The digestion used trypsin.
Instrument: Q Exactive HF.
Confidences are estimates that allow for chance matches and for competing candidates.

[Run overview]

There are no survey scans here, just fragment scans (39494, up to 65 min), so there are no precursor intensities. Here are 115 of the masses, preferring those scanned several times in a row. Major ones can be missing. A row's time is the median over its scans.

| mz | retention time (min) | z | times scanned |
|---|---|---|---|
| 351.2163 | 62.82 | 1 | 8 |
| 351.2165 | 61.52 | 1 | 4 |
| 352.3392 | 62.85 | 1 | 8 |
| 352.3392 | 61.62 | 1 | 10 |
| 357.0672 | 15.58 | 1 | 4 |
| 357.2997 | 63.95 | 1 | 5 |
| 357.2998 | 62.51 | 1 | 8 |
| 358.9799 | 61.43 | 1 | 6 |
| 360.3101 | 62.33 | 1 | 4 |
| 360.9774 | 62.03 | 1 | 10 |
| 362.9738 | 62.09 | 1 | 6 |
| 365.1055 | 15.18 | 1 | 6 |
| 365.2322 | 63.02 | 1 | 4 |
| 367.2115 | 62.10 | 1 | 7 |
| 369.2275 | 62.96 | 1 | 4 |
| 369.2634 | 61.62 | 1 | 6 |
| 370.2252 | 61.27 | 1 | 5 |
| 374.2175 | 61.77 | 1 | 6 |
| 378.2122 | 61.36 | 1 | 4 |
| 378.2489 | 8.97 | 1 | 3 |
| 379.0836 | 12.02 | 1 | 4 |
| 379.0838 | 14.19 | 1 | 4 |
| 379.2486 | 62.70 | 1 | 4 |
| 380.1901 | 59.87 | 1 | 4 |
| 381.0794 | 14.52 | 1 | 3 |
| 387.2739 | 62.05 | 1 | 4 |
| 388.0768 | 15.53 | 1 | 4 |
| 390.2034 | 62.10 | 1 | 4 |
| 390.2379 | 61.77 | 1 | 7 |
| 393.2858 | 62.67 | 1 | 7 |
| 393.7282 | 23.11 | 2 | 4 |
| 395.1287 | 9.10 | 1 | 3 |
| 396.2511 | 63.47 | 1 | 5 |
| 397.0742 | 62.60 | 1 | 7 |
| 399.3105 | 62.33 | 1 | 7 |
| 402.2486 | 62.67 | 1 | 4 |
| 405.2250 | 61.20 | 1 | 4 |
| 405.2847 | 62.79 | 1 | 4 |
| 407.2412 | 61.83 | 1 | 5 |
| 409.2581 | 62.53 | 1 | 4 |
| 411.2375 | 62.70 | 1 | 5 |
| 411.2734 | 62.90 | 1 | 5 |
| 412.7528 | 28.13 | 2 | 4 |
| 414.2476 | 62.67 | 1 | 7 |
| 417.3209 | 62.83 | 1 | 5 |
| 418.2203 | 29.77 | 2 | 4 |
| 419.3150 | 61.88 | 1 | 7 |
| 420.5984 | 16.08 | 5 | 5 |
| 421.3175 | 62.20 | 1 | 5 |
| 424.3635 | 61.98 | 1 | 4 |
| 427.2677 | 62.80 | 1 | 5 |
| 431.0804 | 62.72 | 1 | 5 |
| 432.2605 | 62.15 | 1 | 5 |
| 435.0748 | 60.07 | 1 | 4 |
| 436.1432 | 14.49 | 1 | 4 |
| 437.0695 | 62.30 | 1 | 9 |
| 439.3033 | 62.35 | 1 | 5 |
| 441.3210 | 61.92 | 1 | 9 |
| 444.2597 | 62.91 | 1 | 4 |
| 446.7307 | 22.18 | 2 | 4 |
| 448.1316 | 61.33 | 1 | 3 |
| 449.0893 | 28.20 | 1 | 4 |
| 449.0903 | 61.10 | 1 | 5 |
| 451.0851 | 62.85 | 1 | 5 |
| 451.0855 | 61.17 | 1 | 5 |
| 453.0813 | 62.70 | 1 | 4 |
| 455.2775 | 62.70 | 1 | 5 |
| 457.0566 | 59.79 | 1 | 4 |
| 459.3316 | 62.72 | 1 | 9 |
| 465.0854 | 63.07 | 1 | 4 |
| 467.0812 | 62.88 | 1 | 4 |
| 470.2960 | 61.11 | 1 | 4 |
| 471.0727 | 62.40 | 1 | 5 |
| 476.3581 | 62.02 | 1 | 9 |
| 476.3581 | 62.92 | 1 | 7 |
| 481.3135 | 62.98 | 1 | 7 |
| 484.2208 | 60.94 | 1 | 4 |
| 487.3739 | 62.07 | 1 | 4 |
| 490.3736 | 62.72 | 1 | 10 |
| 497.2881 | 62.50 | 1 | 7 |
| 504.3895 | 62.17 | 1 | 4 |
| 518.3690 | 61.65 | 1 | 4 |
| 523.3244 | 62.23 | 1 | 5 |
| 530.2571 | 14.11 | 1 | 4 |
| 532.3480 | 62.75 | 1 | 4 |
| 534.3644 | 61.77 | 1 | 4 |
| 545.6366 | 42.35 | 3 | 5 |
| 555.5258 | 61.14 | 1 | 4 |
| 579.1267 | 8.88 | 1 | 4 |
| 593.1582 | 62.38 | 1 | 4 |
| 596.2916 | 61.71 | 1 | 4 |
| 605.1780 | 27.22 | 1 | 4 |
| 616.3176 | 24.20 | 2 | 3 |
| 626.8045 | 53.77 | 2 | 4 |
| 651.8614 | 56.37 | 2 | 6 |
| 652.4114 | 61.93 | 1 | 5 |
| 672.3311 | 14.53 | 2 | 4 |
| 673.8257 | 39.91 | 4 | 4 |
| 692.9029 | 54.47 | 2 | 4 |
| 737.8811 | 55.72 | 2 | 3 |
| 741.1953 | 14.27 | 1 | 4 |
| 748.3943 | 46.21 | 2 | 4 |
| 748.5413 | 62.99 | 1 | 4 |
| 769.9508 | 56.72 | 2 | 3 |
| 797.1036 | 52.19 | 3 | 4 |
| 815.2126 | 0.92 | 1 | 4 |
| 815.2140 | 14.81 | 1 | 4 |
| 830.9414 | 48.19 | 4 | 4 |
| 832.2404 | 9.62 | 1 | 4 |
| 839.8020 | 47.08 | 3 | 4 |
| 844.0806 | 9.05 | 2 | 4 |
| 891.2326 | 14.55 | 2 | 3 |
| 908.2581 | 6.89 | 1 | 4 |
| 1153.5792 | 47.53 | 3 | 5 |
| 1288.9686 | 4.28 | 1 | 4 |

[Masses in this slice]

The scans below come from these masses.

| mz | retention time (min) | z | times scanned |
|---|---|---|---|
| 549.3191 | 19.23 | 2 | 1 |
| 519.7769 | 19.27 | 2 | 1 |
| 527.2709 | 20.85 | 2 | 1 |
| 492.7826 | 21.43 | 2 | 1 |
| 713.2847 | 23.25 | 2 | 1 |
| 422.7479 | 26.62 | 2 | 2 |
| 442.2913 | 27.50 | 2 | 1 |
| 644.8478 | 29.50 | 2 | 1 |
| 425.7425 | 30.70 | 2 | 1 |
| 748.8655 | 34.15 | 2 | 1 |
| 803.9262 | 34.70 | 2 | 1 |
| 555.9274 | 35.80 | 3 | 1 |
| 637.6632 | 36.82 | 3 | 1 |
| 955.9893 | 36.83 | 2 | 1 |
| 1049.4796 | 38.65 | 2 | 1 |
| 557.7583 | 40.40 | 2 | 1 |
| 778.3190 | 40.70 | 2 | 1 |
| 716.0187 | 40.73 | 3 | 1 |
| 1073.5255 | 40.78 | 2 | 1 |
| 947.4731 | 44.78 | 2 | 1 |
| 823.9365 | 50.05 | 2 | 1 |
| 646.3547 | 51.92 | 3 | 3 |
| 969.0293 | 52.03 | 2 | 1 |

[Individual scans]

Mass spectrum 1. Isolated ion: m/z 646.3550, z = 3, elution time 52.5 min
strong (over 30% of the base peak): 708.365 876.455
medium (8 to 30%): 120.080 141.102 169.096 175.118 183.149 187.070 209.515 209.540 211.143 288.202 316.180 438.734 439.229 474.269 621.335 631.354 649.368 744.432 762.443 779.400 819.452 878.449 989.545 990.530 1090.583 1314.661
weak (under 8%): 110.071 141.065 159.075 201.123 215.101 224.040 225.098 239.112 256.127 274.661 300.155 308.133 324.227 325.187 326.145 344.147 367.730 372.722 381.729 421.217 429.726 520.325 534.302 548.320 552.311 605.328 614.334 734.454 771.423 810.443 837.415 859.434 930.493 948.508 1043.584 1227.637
Marked peaks: [(110.071, "imm. H"), (120.080, "imm. F"), (141.102, "int(PA-28)"), (159.075, "a2"), (169.096, "int(PA)"), (175.118, "y1"), (183.149, "int(LP-28)"), (187.070, "b2"), (201.123, "int(LS)"), (211.143, "int(LP)"), (225.098, "int(SH)"), (239.112, "int(HT)"), (256.127, "int(PAS)"), (288.202, "y2"), (300.155, "b3"), (308.133, "int(SHT-18)"), (324.227, "int(LPL)"), (326.145, "int(SHT)"), (429.726, "y8-18(2+)"), (438.734, "y8(2+)"), (439.229, "int(LSHT)"), (474.269, "y4"), (548.320, "int(PLLSH)"), (605.328, "y11-18(2+)"), (614.334, "y11(2+)"), (621.335, "y5"), (649.368, "int(PLLSHT)"), (708.365, "y6"), (779.400, "y7"), (810.443, "y15-18(2+)"), (819.452, "y15(2+)"), (859.434, "y8-17"), (876.455, "y8"), (930.493, "b9-18"), (948.508, "b9"), (989.545, "y9"), (1043.584, "b10-18"), (1090.583, "y10"), (1227.637, "y11"), (1314.661, "y12")]
Hits:
1. ADLPLLSHTLPASFGELR, 99%

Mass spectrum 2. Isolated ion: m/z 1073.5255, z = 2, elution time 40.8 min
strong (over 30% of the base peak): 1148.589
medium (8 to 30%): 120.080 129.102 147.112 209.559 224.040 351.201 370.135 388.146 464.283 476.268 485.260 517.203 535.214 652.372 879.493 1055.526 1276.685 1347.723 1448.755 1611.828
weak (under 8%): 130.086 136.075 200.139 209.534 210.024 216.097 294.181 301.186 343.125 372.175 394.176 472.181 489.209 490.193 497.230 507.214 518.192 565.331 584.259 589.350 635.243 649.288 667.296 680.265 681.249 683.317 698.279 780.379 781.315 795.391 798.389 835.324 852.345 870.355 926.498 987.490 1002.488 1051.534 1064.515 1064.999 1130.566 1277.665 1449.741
Marked peaks: [(120.080, "imm. F"), (129.102, "y1-18"), (130.086, "y1-17"), (136.075, "imm. Y"), (147.112, "y1"), (200.139, "int(AK)"), (216.097, "int(NT)"), (294.181, "y2"), (301.186, "int(TAK)"), (351.201, "y3"), (370.135, "b4-18"), (388.146, "b4"), (464.283, "y4"), (497.230, "int(PGDNL)"), (507.214, "a5"), (517.203, "b5-18"), (518.192, "b5-17"), (535.214, "b5"), (565.331, "y5"), (652.372, "y6"), (680.265, "b6-18"), (681.249, "b6-17"), (698.279, "b6"), (781.315, "b7-18"), (852.345, "b8-18"), (870.355, "b8"), (879.493, "y8"), (987.490, "y18(2+)"), (1051.534, "y10"), (1064.515, "p-18(2+)"), (1064.999, "p-17(2+)"), (1130.566, "y11-18"), (1148.589, "y11"), (1276.685, "y12"), (1347.723, "y13"), (1448.755, "y14"), (1611.828, "y15")]
Hits:
1. GDNTFYTAKPGDNLSTIGFK, 99%

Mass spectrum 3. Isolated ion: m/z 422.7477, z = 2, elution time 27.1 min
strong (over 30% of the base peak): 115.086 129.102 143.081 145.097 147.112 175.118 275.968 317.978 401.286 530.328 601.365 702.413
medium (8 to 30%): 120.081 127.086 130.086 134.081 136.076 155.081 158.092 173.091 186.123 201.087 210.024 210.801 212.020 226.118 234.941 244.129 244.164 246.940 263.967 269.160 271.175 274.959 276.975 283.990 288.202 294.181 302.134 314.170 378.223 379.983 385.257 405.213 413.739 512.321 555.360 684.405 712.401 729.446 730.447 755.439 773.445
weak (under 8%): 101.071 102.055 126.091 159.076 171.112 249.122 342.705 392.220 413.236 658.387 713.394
Marked peaks: [(102.055, "imm. E"), (115.086, "a2"), (143.081, "b2"), (145.097, "int(AT-28)"), (155.081, "int(AT-18)"), (158.092, "y1-17"), (173.091, "int(AT)"), (175.118, "y1"), (201.087, "int(AE)"), (226.118, "b3-18"), (244.129, "b3"), (271.175, "y2-17"), (288.202, "y2"), (302.134, "int(TAE)"), (314.170, "int(AEL)"), (342.705, "y6-18(2+)"), (378.223, "y7-18(2+)"), (401.286, "y3"), (413.739, "p-18(2+)"), (512.321, "y4-18"), (530.328, "y4"), (601.365, "y5"), (684.405, "y6-18"), (702.413, "y6"), (755.439, "y7-18"), (773.445, "y7")]
Hits:
1. AATAELLR, 99%

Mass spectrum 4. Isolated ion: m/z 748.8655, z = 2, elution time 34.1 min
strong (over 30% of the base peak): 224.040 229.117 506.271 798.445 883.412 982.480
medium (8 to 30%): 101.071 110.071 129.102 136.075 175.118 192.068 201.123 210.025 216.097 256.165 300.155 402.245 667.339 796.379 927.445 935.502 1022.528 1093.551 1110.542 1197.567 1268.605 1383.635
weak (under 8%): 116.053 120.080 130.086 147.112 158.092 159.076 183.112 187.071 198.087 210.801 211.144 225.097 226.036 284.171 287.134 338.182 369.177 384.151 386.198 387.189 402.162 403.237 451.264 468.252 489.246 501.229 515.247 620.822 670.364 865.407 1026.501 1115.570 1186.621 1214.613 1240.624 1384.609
Marked peaks: [(101.071, "imm. Q"), (136.075, "imm. Y"), (158.092, "y1-17"), (159.076, "int(AS)"), (175.118, "y1"), (187.071, "int(DA)"), (198.087, "int(SQ-18)"), (201.123, "a2"), (216.097, "int(SQ)"), (229.117, "b2"), (287.134, "int(ASQ)"), (300.155, "b3"), (338.182, "y2"), (369.177, "b4-18"), (387.189, "b4"), (402.162, "int(DASQ)"), (451.264, "y3"), (515.247, "b5"), (667.339, "y5"), (796.379, "y6"), (865.407, "y7-18"), (883.412, "y7"), (982.480, "y8"), (1110.542, "y9"), (1197.567, "y10"), (1268.605, "y11"), (1383.635, "y12")]
Hits:
1. IDASQVSESELYR, 99%

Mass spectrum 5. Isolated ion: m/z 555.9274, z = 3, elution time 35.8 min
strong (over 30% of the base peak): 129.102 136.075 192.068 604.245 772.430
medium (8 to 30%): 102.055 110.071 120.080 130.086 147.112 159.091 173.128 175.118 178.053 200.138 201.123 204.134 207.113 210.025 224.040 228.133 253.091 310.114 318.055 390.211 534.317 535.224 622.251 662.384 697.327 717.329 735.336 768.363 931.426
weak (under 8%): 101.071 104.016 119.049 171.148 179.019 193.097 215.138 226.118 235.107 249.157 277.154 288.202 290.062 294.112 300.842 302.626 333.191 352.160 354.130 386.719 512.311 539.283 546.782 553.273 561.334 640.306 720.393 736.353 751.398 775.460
Marked peaks: [(101.071, "imm. Q"), (110.071, "imm. H"), (129.102, "y1-18"), (130.086, "y1-17"), (136.075, "imm. Y"), (147.112, "y1"), (159.091, "imm. W"), (173.128, "int(SI-28)"), (201.123, "int(SI)"), (207.113, "int(YA-28)"), (226.118, "int(PQ)"), (235.107, "int(YA)"), (249.157, "int(IY-28)"), (253.091, "b2"), (277.154, "int(IY)"), (302.626, "b6-18(2+)"), (310.114, "b3"), (333.191, "y2"), (390.211, "y3"), (535.224, "b5"), (553.273, "y4"), (604.245, "b6-18"), (622.251, "b6"), (640.306, "y5"), (697.327, "y6"), (717.329, "b7-18"), (735.336, "b7"), (768.363, "y7"), (931.426, "y8")]
Hits:
1. DHGPQSIYAGSYGWK, 99%

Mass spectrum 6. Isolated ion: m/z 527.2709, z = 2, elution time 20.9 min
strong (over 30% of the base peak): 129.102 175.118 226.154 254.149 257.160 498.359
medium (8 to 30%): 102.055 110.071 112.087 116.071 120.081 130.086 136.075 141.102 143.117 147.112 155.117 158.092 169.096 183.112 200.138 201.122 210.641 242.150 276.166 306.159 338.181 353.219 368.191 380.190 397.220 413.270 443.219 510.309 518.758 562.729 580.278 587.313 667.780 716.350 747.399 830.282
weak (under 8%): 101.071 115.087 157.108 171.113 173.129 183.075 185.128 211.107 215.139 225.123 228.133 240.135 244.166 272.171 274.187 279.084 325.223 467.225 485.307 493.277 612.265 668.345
Marked peaks: [(102.055, "imm. E"), (112.087, "imm. R-17"), (136.075, "imm. Y"), (157.108, "y1-18"), (158.092, "y1-17"), (175.118, "y1"), (228.133, "b4-17(2+)"), (338.181, "y2"), (467.225, "y3"), (518.758, "p-17(2+)"), (587.313, "b5"), (716.350, "b6")]
Hits:
1. RTTLDEYR, 90%

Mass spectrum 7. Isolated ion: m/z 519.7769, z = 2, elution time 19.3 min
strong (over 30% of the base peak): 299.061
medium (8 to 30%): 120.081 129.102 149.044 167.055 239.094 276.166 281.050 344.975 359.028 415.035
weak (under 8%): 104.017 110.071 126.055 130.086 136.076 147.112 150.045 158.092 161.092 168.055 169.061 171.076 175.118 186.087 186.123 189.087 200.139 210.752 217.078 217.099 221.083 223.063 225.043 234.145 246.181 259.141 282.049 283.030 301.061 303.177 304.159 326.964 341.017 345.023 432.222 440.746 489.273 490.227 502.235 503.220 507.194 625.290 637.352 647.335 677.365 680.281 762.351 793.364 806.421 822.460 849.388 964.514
Marked peaks: [(129.102, "y1-18"), (130.086, "y1-17"), (136.076, "imm. Y"), (147.112, "y1"), (189.087, "a2"), (217.078, "b2"), (246.181, "y2"), (637.352, "y5"), (680.281, "b6"), (793.364, "b7"), (822.460, "y7")]
Hits:
1. SEGKDYIVK, 90%

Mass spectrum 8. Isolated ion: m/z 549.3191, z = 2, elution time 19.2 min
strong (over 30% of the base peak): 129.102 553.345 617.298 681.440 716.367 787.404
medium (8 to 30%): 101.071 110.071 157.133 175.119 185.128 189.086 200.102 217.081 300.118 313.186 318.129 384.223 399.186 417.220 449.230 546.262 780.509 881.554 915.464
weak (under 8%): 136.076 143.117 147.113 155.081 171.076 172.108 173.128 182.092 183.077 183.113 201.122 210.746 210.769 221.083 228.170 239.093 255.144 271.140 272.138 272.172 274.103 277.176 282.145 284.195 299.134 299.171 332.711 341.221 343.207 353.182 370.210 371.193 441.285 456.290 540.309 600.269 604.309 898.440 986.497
Marked peaks: [(175.119, "y1"), (189.086, "a2"), (217.081, "b2"), (255.144, "y2-17"), (272.172, "y2"), (277.176, "y5(2+)"), (300.118, "b3-18"), (318.129, "b3"), (332.711, "y6-17(2+)"), (341.221, "y6(2+)"), (343.207, "y3"), (399.186, "b4-18"), (441.285, "y8(2+)"), (456.290, "y4"), (540.309, "p-18(2+)"), (553.345, "y5"), (681.440, "y6"), (780.509, "y7"), (881.554, "y8")]
Hits:
1. SETVKPLAPR, 99%
Looks chimeric with: LAQAVAEGANR, charge 2, m/z 550.30; its peaks: b2 185.128, b3 313.186, b4 384.223, y4 417.220, y5 546.262, y6 617.298, y7 716.367, y8 787.404, y9 915.464, y10 986.497

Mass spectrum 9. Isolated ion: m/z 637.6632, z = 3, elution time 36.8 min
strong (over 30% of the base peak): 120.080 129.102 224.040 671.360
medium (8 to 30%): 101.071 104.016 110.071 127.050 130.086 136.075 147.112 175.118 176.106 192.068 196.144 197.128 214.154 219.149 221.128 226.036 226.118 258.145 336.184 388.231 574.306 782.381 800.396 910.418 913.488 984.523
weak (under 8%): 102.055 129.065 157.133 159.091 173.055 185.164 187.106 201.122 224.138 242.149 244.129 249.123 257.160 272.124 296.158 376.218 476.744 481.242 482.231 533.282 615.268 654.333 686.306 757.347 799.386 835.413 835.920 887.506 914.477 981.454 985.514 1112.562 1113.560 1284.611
Marked peaks: [(101.071, "a1"), (102.055, "imm. E"), (159.091, "imm. W"), (173.055, "int(GD)"), (175.118, "y1"), (214.154, "a2"), (224.138, "b2-18"), (242.149, "b2"), (244.129, "int(DK)"), (257.160, "y2-17"), (296.158, "b3-17"), (336.184, "y5(2+)"), (388.231, "y3"), (481.242, "b5-18"), (574.306, "y4"), (654.333, "y5-17"), (671.360, "y5"), (799.386, "b8"), (800.396, "y6"), (835.413, "y15(2+)"), (835.920, "y15(2+) 13C"), (910.418, "b9-17"), (913.488, "y7"), (981.454, "b10-17"), (984.523, "y8"), (1284.611, "y11")]
Hits:
1. QLAADKGDQALEPWNVR, 99%

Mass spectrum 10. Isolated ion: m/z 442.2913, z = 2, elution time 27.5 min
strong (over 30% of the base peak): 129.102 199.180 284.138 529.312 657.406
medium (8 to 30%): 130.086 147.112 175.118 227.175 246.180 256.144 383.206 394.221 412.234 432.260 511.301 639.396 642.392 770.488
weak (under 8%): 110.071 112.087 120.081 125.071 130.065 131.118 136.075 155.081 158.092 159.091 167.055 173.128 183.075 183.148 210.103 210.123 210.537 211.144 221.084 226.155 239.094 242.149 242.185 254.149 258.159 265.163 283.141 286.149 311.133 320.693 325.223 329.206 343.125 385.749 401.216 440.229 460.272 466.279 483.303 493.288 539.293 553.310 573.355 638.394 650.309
Marked peaks: [(129.102, "y1-18"), (130.086, "y1-17"), (147.112, "y1"), (159.091, "imm. W"), (199.180, "a2"), (226.155, "int(KP)"), (227.175, "b2"), (242.185, "int(IK)"), (246.180, "y2"), (256.144, "int(PW-28)"), (265.163, "y4(2+)"), (284.138, "int(PW)"), (320.693, "y5-17(2+)"), (329.206, "y5(2+)"), (383.206, "int(PWV)"), (385.749, "y6(2+)"), (412.234, "int(KPW)"), (432.260, "y3"), (511.301, "y4-18"), (529.312, "y4"), (638.394, "b5"), (657.406, "y5"), (770.488, "y6")]
Hits:
1. LIKPWVK, 99%

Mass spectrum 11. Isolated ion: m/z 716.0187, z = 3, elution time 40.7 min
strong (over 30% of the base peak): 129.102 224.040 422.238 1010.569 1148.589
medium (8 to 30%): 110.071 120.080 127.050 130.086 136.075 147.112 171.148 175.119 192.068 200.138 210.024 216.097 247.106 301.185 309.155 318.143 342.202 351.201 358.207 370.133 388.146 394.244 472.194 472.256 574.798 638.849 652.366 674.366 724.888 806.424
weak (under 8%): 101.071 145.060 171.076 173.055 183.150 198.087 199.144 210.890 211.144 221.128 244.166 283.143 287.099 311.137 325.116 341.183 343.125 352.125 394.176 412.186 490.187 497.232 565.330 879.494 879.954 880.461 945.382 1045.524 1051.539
The same neutral mass as scan 2, in a different charge state and at about the same time. Shared peaks include scan 2's b4, y1, y3, y5, y6, y8, y10 and y11.
Marked peaks: [(120.080, "imm. F"), (129.102, "y1-18"), (130.086, "y1-17"), (136.075, "imm. Y"), (145.060, "a2"), (147.112, "y1"), (173.055, "b2"), (287.099, "b3"), (301.185, "int(TAK)"), (351.201, "y3"), (370.133, "b4-18"), (388.146, "b4"), (394.176, "int(TFY-18)"), (412.186, "int(TFY)"), (497.232, "int(PGDNL)"), (565.330, "y5"), (574.798, "y11(2+)"), (638.849, "y12(2+)"), (652.366, "y6"), (674.366, "y13(2+)"), (724.888, "y14(2+)"), (806.424, "y15(2+)"), (879.494, "y8"), (879.954, "y16(2+)"), (880.461, "y16(2+) 13C"), (1051.539, "y10"), (1148.589, "y11")]
Hits:
1. GDNTFYTAKPGDNLSTIGFK, 99%

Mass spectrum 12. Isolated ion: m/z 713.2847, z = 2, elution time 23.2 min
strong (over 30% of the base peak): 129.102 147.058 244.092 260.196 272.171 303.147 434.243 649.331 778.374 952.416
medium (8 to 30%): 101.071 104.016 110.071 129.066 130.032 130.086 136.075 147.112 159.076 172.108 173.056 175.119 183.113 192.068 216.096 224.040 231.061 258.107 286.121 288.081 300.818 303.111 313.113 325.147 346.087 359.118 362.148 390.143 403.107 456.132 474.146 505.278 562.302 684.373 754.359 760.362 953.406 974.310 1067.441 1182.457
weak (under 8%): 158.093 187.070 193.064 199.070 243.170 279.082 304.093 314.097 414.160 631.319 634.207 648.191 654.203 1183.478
Marked peaks: [(101.071, "a2"), (129.066, "b2"), (173.056, "int(GD)"), (216.096, "a3"), (231.061, "int(DD)"), (243.170, "y2-17"), (244.092, "b3"), (260.196, "y2"), (288.081, "int(GDD)"), (303.111, "int(GAC[+71.0371])"), (303.147, "int(C[+71.0371]K)"), (304.093, "int(C[+71.0371]E)"), (346.087, "int(DDD)"), (359.118, "b4"), (390.143, "int(SGAC[+71.0371])"), (403.107, "int(GDDD)"), (434.243, "y3"), (456.132, "b5-18"), (474.146, "b5"), (505.278, "y4"), (562.302, "y5"), (631.319, "y6-18"), (648.191, "b6"), (649.331, "y6"), (760.362, "y7-18"), (778.374, "y7"), (952.416, "y8"), (974.310, "b10-18"), (1067.441, "y9")]
Hits:
1. AGDDDC[+71.0371]ESGAC[+71.0371]KI, 90%

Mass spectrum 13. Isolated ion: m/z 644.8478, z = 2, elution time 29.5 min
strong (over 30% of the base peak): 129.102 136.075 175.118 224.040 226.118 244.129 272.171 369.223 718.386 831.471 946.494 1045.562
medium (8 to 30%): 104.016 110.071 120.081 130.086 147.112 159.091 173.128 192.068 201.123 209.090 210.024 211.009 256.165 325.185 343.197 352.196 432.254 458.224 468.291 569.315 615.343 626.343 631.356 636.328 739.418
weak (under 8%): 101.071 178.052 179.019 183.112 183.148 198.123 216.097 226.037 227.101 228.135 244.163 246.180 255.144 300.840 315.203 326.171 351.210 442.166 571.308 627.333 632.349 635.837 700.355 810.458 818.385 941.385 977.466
Marked peaks: [(136.075, "imm. Y"), (173.128, "int(LS-28)"), (175.118, "y1"), (183.112, "int(LS-18)"), (201.123, "int(LS)"), (226.118, "b2-18"), (227.101, "b2-17"), (244.129, "b2"), (255.144, "y2-17"), (272.171, "y2"), (315.203, "a3"), (325.185, "b3-18"), (326.171, "b3-17"), (343.197, "b3"), (351.210, "y3-18"), (352.196, "y3-17"), (369.223, "y3"), (458.224, "b4"), (468.291, "y4"), (571.308, "b5"), (631.356, "y5"), (635.837, "p-18(2+)"), (636.328, "p-17(2+)"), (718.386, "y6"), (831.471, "y7"), (946.494, "y8"), (1045.562, "y9")]
Hits:
1. DKVDLSYVPPR, 99%

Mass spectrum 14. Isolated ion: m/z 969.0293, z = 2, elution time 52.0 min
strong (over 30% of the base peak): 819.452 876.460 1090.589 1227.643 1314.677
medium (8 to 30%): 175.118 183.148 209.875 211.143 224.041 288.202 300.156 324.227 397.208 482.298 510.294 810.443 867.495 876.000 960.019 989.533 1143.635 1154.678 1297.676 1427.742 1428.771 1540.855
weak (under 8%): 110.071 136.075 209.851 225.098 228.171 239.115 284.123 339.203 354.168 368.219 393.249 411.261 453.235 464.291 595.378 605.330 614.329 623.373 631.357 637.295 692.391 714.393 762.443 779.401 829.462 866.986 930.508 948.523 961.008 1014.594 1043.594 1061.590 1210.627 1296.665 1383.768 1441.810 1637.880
Same neutral mass as scan 1, in a different charge state and at about the same time. Shared peaks include that scan's y7, y8, y9, y10, y11, y11(2+), y12 and y15(2+).
Marked peaks: [(110.071, "imm. H"), (175.118, "y1"), (183.148, "int(LP-28)"), (211.143, "int(LP)"), (225.098, "int(SH)"), (239.115, "int(HT)"), (288.202, "y2"), (300.156, "b3"), (324.227, "int(LPL)"), (397.208, "b4"), (411.261, "int(PLLS)"), (482.298, "a5"), (510.294, "b5"), (595.378, "a6"), (605.330, "y11-18(2+)"), (614.329, "y11(2+)"), (623.373, "b6"), (692.391, "b7-18"), (714.393, "y13(2+)"), (779.401, "y7"), (810.443, "y15-18(2+)"), (819.452, "y15(2+)"), (829.462, "b8-18"), (866.986, "y16-18(2+)"), (867.495, "y16-17(2+)"), (876.000, "y16(2+)"), (876.460, "y8"), (930.508, "b9-18"), (948.523, "b9"), (960.019, "p-18(2+)"), (989.533, "y9"), (1043.594, "b10-18"), (1061.590, "b10"), (1090.589, "y10"), (1210.627, "y11-17"), (1227.643, "y11"), (1296.665, "y12-18"), (1297.676, "y12-17"), (1314.677, "y12"), (1427.742, "y13"), (1540.855, "y14"), (1637.880, "y15")]
Hits:
1. ADLPLLSHTLPASFGELR, 99%

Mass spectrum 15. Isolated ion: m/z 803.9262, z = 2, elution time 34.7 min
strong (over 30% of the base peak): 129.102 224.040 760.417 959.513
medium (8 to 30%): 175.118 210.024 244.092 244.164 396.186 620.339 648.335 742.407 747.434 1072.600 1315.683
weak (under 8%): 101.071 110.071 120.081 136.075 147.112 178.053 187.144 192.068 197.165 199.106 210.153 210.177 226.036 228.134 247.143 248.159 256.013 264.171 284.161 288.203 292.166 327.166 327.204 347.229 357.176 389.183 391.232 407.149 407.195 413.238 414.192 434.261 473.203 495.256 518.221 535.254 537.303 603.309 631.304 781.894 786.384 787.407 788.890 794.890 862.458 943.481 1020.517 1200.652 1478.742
Marked peaks: [(101.071, "imm. Q"), (136.075, "imm. Y"), (175.118, "y1"), (264.171, "a2"), (288.203, "y2"), (292.166, "b2"), (357.176, "int(DQI)"), (389.183, "b3-18"), (407.195, "b3"), (518.221, "b4-17"), (535.254, "b4"), (620.339, "a5"), (631.304, "b5-17"), (648.335, "b5"), (747.434, "y7"), (862.458, "y8"), (959.513, "y9"), (1072.600, "y10"), (1200.652, "y11"), (1315.683, "y12"), (1478.742, "y13")]
Hits:
1. KYDQIPDTSSLAIR, 99%

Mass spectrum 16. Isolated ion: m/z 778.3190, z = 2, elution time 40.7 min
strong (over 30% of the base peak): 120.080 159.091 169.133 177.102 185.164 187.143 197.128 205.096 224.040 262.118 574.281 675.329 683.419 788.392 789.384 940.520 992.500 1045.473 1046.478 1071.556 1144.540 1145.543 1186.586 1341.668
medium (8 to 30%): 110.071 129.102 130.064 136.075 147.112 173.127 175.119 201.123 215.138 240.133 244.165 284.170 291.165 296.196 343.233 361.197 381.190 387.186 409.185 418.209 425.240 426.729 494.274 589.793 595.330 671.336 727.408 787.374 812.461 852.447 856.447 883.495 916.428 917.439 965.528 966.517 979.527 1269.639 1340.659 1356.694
Marked peaks: no assignments
Hits: unknown
Part of the spectrum fits: VTGLDMGAEPLQVAR, charge 2, m/z 778.90; its peaks: y1 175.119, b2 201.123, y6 683.419, y7 812.461, y8 883.495, y9 940.520, y10 1071.556, y11 1186.586, y13 1356.694

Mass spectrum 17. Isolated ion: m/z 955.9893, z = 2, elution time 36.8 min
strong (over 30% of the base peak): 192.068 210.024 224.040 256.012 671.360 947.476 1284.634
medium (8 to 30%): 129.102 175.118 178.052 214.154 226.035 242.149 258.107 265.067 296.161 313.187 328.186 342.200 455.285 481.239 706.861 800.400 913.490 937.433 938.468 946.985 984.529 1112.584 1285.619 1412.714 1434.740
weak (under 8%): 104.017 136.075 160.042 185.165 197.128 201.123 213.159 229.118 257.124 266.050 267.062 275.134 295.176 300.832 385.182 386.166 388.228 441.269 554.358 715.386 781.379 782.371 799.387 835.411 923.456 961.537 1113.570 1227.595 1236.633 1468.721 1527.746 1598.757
Same neutral mass as scan 9, at another charge and at about the same time. Shared peaks include that scan's y1, y3, y5, y6, y7, y8, y11 and y15(2+).
Marked peaks: [(175.118, "y1"), (214.154, "a2"), (242.149, "b2"), (258.107, "int(AAD)"), (295.176, "b3-18"), (296.161, "b3-17"), (313.187, "b3"), (388.228, "y3"), (481.239, "b5-18"), (671.360, "y5"), (706.861, "y12(2+)"), (781.379, "b8-18"), (782.371, "b8-17"), (799.387, "b8"), (800.400, "y6"), (835.411, "y15(2+)"), (913.490, "y7"), (946.985, "p-18(2+)"), (947.476, "p-17(2+)"), (984.529, "y8"), (1112.584, "y9"), (1227.595, "y10"), (1284.634, "y11"), (1412.714, "y12"), (1527.746, "y13"), (1598.757, "y14")]
Hits:
1. QLAADKGDQALEPWNVR, 99%

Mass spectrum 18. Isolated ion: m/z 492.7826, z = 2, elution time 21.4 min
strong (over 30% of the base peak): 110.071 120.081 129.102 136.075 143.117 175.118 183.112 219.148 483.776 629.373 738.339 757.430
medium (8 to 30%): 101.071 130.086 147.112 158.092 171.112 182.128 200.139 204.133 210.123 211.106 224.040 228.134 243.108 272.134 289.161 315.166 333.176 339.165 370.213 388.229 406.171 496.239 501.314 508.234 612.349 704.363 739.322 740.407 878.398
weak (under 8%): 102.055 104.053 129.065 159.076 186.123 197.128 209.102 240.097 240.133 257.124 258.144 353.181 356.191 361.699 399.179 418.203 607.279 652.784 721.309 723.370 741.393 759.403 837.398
Marked peaks: [(101.071, "a1"), (158.092, "y1-17"), (175.118, "y1"), (200.139, "a2"), (210.123, "b2-18"), (211.106, "b2-17"), (228.134, "b2"), (272.134, "y2-17"), (289.161, "y2"), (339.165, "b3-17"), (356.191, "b3"), (388.229, "y3"), (483.776, "p-18(2+)"), (501.314, "y4"), (612.349, "y5-17"), (629.373, "y5"), (740.407, "y6-17"), (757.430, "y6")]
Hits:
1. QVQQLVNR, 99%

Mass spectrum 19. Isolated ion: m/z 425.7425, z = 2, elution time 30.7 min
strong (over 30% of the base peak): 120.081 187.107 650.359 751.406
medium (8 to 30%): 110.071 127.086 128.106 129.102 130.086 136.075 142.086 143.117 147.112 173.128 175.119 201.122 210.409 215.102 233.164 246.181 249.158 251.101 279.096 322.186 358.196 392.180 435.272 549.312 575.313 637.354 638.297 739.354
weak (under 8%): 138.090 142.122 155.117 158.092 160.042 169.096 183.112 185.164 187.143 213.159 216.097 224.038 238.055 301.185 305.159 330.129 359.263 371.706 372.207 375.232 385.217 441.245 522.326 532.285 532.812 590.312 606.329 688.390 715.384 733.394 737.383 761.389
Marked peaks: [(120.081, "imm. F"), (158.092, "y1-17"), (173.128, "a2"), (175.119, "y1"), (183.112, "b2-18"), (201.122, "b2"), (305.159, "y2-17"), (322.186, "y2"), (435.272, "y3"), (532.285, "y4-17"), (549.312, "y4"), (650.359, "y5"), (733.394, "y6-18"), (751.406, "y6")]
Hits:
1. VTTNIFR, 98%

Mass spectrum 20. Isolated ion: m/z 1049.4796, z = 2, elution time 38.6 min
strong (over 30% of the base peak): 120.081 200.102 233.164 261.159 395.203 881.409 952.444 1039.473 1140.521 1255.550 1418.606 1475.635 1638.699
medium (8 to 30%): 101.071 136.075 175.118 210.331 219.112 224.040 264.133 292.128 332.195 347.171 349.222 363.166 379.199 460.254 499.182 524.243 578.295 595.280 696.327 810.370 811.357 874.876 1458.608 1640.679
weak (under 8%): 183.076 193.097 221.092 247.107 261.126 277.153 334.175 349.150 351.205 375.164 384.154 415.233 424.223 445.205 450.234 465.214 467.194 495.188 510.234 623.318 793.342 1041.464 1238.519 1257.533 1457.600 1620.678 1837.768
Marked peaks: [(101.071, "imm. Q"), (120.081, "imm. F"), (136.075, "imm. Y"), (175.118, "y1"), (193.097, "int(YG-28)"), (200.102, "int(AQ)"), (219.112, "int(FA)"), (221.092, "int(YG)"), (233.164, "a2"), (261.159, "b2"), (264.133, "int(QY-28)"), (292.128, "int(QY)"), (332.195, "b3"), (347.171, "int(FAQ)"), (349.150, "int(QYG)"), (363.166, "int(AQY)"), (384.154, "int(YGY)"), (395.203, "y3"), (460.254, "b4"), (499.182, "int(YGYD)"), (510.234, "int(FAQY)"), (524.243, "y4"), (595.280, "y5"), (623.318, "b5"), (696.327, "y6"), (793.342, "y7-17"), (810.370, "y7"), (874.876, "y16-18(2+)"), (881.409, "y8"), (952.444, "y9"), (1039.473, "y10"), (1041.464, "b9-18"), (1140.521, "y11"), (1238.519, "y12-17"), (1255.550, "y12"), (1418.606, "y13"), (1458.608, "y14-17"), (1475.635, "y14"), (1620.678, "y15-18"), (1638.699, "y15")]
Hits:
1. LFAQYGYDTSAANTAEGYR, 99%

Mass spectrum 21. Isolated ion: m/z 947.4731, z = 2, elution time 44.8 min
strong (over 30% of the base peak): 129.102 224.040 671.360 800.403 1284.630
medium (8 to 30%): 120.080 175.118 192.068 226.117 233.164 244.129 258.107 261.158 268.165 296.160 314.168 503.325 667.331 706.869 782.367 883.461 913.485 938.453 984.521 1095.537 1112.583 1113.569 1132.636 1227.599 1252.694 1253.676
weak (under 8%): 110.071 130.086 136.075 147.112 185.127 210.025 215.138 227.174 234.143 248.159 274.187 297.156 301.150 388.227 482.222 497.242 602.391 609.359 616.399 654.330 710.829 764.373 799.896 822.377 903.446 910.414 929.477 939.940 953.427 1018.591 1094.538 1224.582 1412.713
Against scan 17, this peptide measures about 17.03 Da lighter. Recurring here: scan 17's y6, y7, y8, y9, y10, y11, y12 and y12(2+). Shifted by that mass: that scan's b3 to 296.160, b8 to 782.367.
Marked peaks: [(175.118, "y1"), (185.127, "int(LA)"), (244.129, "int(DK)"), (258.107, "int(AAD)"), (268.165, "a3"), (274.187, "y2"), (296.160, "b3"), (301.150, "int(DKG)"), (314.168, "int(ALE)"), (388.227, "y3"), (482.222, "b5"), (654.330, "y5-17"), (667.331, "b7"), (671.360, "y5"), (706.869, "y12(2+)"), (764.373, "y13(2+)"), (782.367, "b8"), (799.896, "y14(2+)"), (800.403, "y6"), (910.414, "b9"), (913.485, "y7"), (938.453, "p-18(2+)"), (984.521, "y8"), (1094.538, "b11"), (1095.537, "y9-17"), (1112.583, "y9"), (1227.599, "y10"), (1284.630, "y11"), (1412.713, "y12")]
Hits:
1. (pyro)-QLAADKGDQALEPWNVR, 99%

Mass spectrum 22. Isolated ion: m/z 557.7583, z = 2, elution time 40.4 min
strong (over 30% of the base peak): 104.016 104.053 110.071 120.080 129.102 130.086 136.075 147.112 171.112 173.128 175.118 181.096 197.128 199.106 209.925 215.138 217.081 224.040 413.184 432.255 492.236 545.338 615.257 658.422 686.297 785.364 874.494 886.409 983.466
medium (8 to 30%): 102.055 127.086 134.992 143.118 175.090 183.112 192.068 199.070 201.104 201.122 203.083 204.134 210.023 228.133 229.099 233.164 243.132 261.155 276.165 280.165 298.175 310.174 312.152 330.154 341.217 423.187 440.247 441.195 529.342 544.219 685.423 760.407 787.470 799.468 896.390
Marked peaks: [(104.053, "imm. M"), (129.102, "y1-18"), (130.086, "y1-17"), (136.075, "imm. Y"), (147.112, "y1"), (201.104, "a2"), (229.099, "b2"), (280.165, "int(PTV-18)"), (298.175, "int(PTV)"), (310.174, "y2"), (413.184, "y3"), (440.247, "int(PTVAA)"), (492.236, "y9(2+)"), (544.219, "y4"), (615.257, "y5"), (686.297, "y6"), (785.364, "y7"), (886.409, "y8"), (983.466, "y9")]
Hits:
1. MPTVAAMCYK, 90%

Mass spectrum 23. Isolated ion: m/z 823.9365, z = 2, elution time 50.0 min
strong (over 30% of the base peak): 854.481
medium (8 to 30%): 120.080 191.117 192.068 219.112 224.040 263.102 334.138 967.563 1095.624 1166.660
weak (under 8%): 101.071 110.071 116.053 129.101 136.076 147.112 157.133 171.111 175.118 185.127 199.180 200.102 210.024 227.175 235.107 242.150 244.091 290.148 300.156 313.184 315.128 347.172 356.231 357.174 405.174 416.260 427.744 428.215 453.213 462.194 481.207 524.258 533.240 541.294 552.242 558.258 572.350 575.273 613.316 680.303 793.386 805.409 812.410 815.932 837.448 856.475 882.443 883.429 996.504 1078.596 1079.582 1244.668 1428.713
Marked peaks: [(101.071, "imm. Q"), (120.080, "imm. F"), (157.133, "int(LA-28)"), (171.111, "int(GL)"), (175.118, "y1"), (185.127, "int(LA)"), (191.117, "a2"), (200.102, "int(AQ)"), (219.112, "b2"), (235.107, "int(FD-28)"), (242.150, "int(QL)"), (263.102, "int(FD)"), (313.184, "int(AQL)"), (334.138, "b3"), (347.172, "int(FAQ)"), (416.260, "y4"), (427.744, "y9(2+)"), (453.213, "a4"), (462.194, "int(DFAQ)"), (481.207, "b4"), (552.242, "b5"), (572.350, "y6"), (680.303, "b6"), (793.386, "b7"), (837.448, "y9-17"), (854.481, "y9"), (967.563, "y10"), (1078.596, "y11-17"), (1095.624, "y11"), (1166.660, "y12")]
Hits:
1. AFDFAQLPNAGVGLAR, 99%

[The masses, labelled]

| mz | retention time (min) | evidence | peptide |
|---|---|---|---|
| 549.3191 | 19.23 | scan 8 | SETVKPLAPR |
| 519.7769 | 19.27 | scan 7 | SEGKDYIVK |
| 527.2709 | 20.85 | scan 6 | RTTLDEYR |
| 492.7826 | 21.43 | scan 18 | QVQQLVNR |
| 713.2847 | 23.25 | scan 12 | AGDDDC[+71.0371]ESGAC[+71.0371]KI |
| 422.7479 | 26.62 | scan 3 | AATAELLR |
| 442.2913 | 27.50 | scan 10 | LIKPWVK |
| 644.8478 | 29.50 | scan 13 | DKVDLSYVPPR |
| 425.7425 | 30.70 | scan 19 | VTTNIFR |
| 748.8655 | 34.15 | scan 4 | IDASQVSESELYR |
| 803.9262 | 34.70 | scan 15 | KYDQIPDTSSLAIR |
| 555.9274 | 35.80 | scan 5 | DHGPQSIYAGSYGWK |
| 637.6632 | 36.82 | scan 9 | QLAADKGDQALEPWNVR |
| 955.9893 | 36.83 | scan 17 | QLAADKGDQALEPWNVR |
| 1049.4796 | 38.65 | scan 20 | LFAQYGYDTSAANTAEGYR |
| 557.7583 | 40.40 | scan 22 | MPTVAAMCYK |
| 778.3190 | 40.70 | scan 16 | no label |
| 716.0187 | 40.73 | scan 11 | GDNTFYTAKPGDNLSTIGFK |
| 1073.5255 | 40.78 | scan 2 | GDNTFYTAKPGDNLSTIGFK |
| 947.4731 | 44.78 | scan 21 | (pyro)-QLAADKGDQALEPWNVR |
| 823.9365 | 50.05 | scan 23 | AFDFAQLPNAGVGLAR |
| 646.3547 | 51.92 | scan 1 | ADLPLLSHTLPASFGELR |
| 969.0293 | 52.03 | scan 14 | ADLPLLSHTLPASFGELR |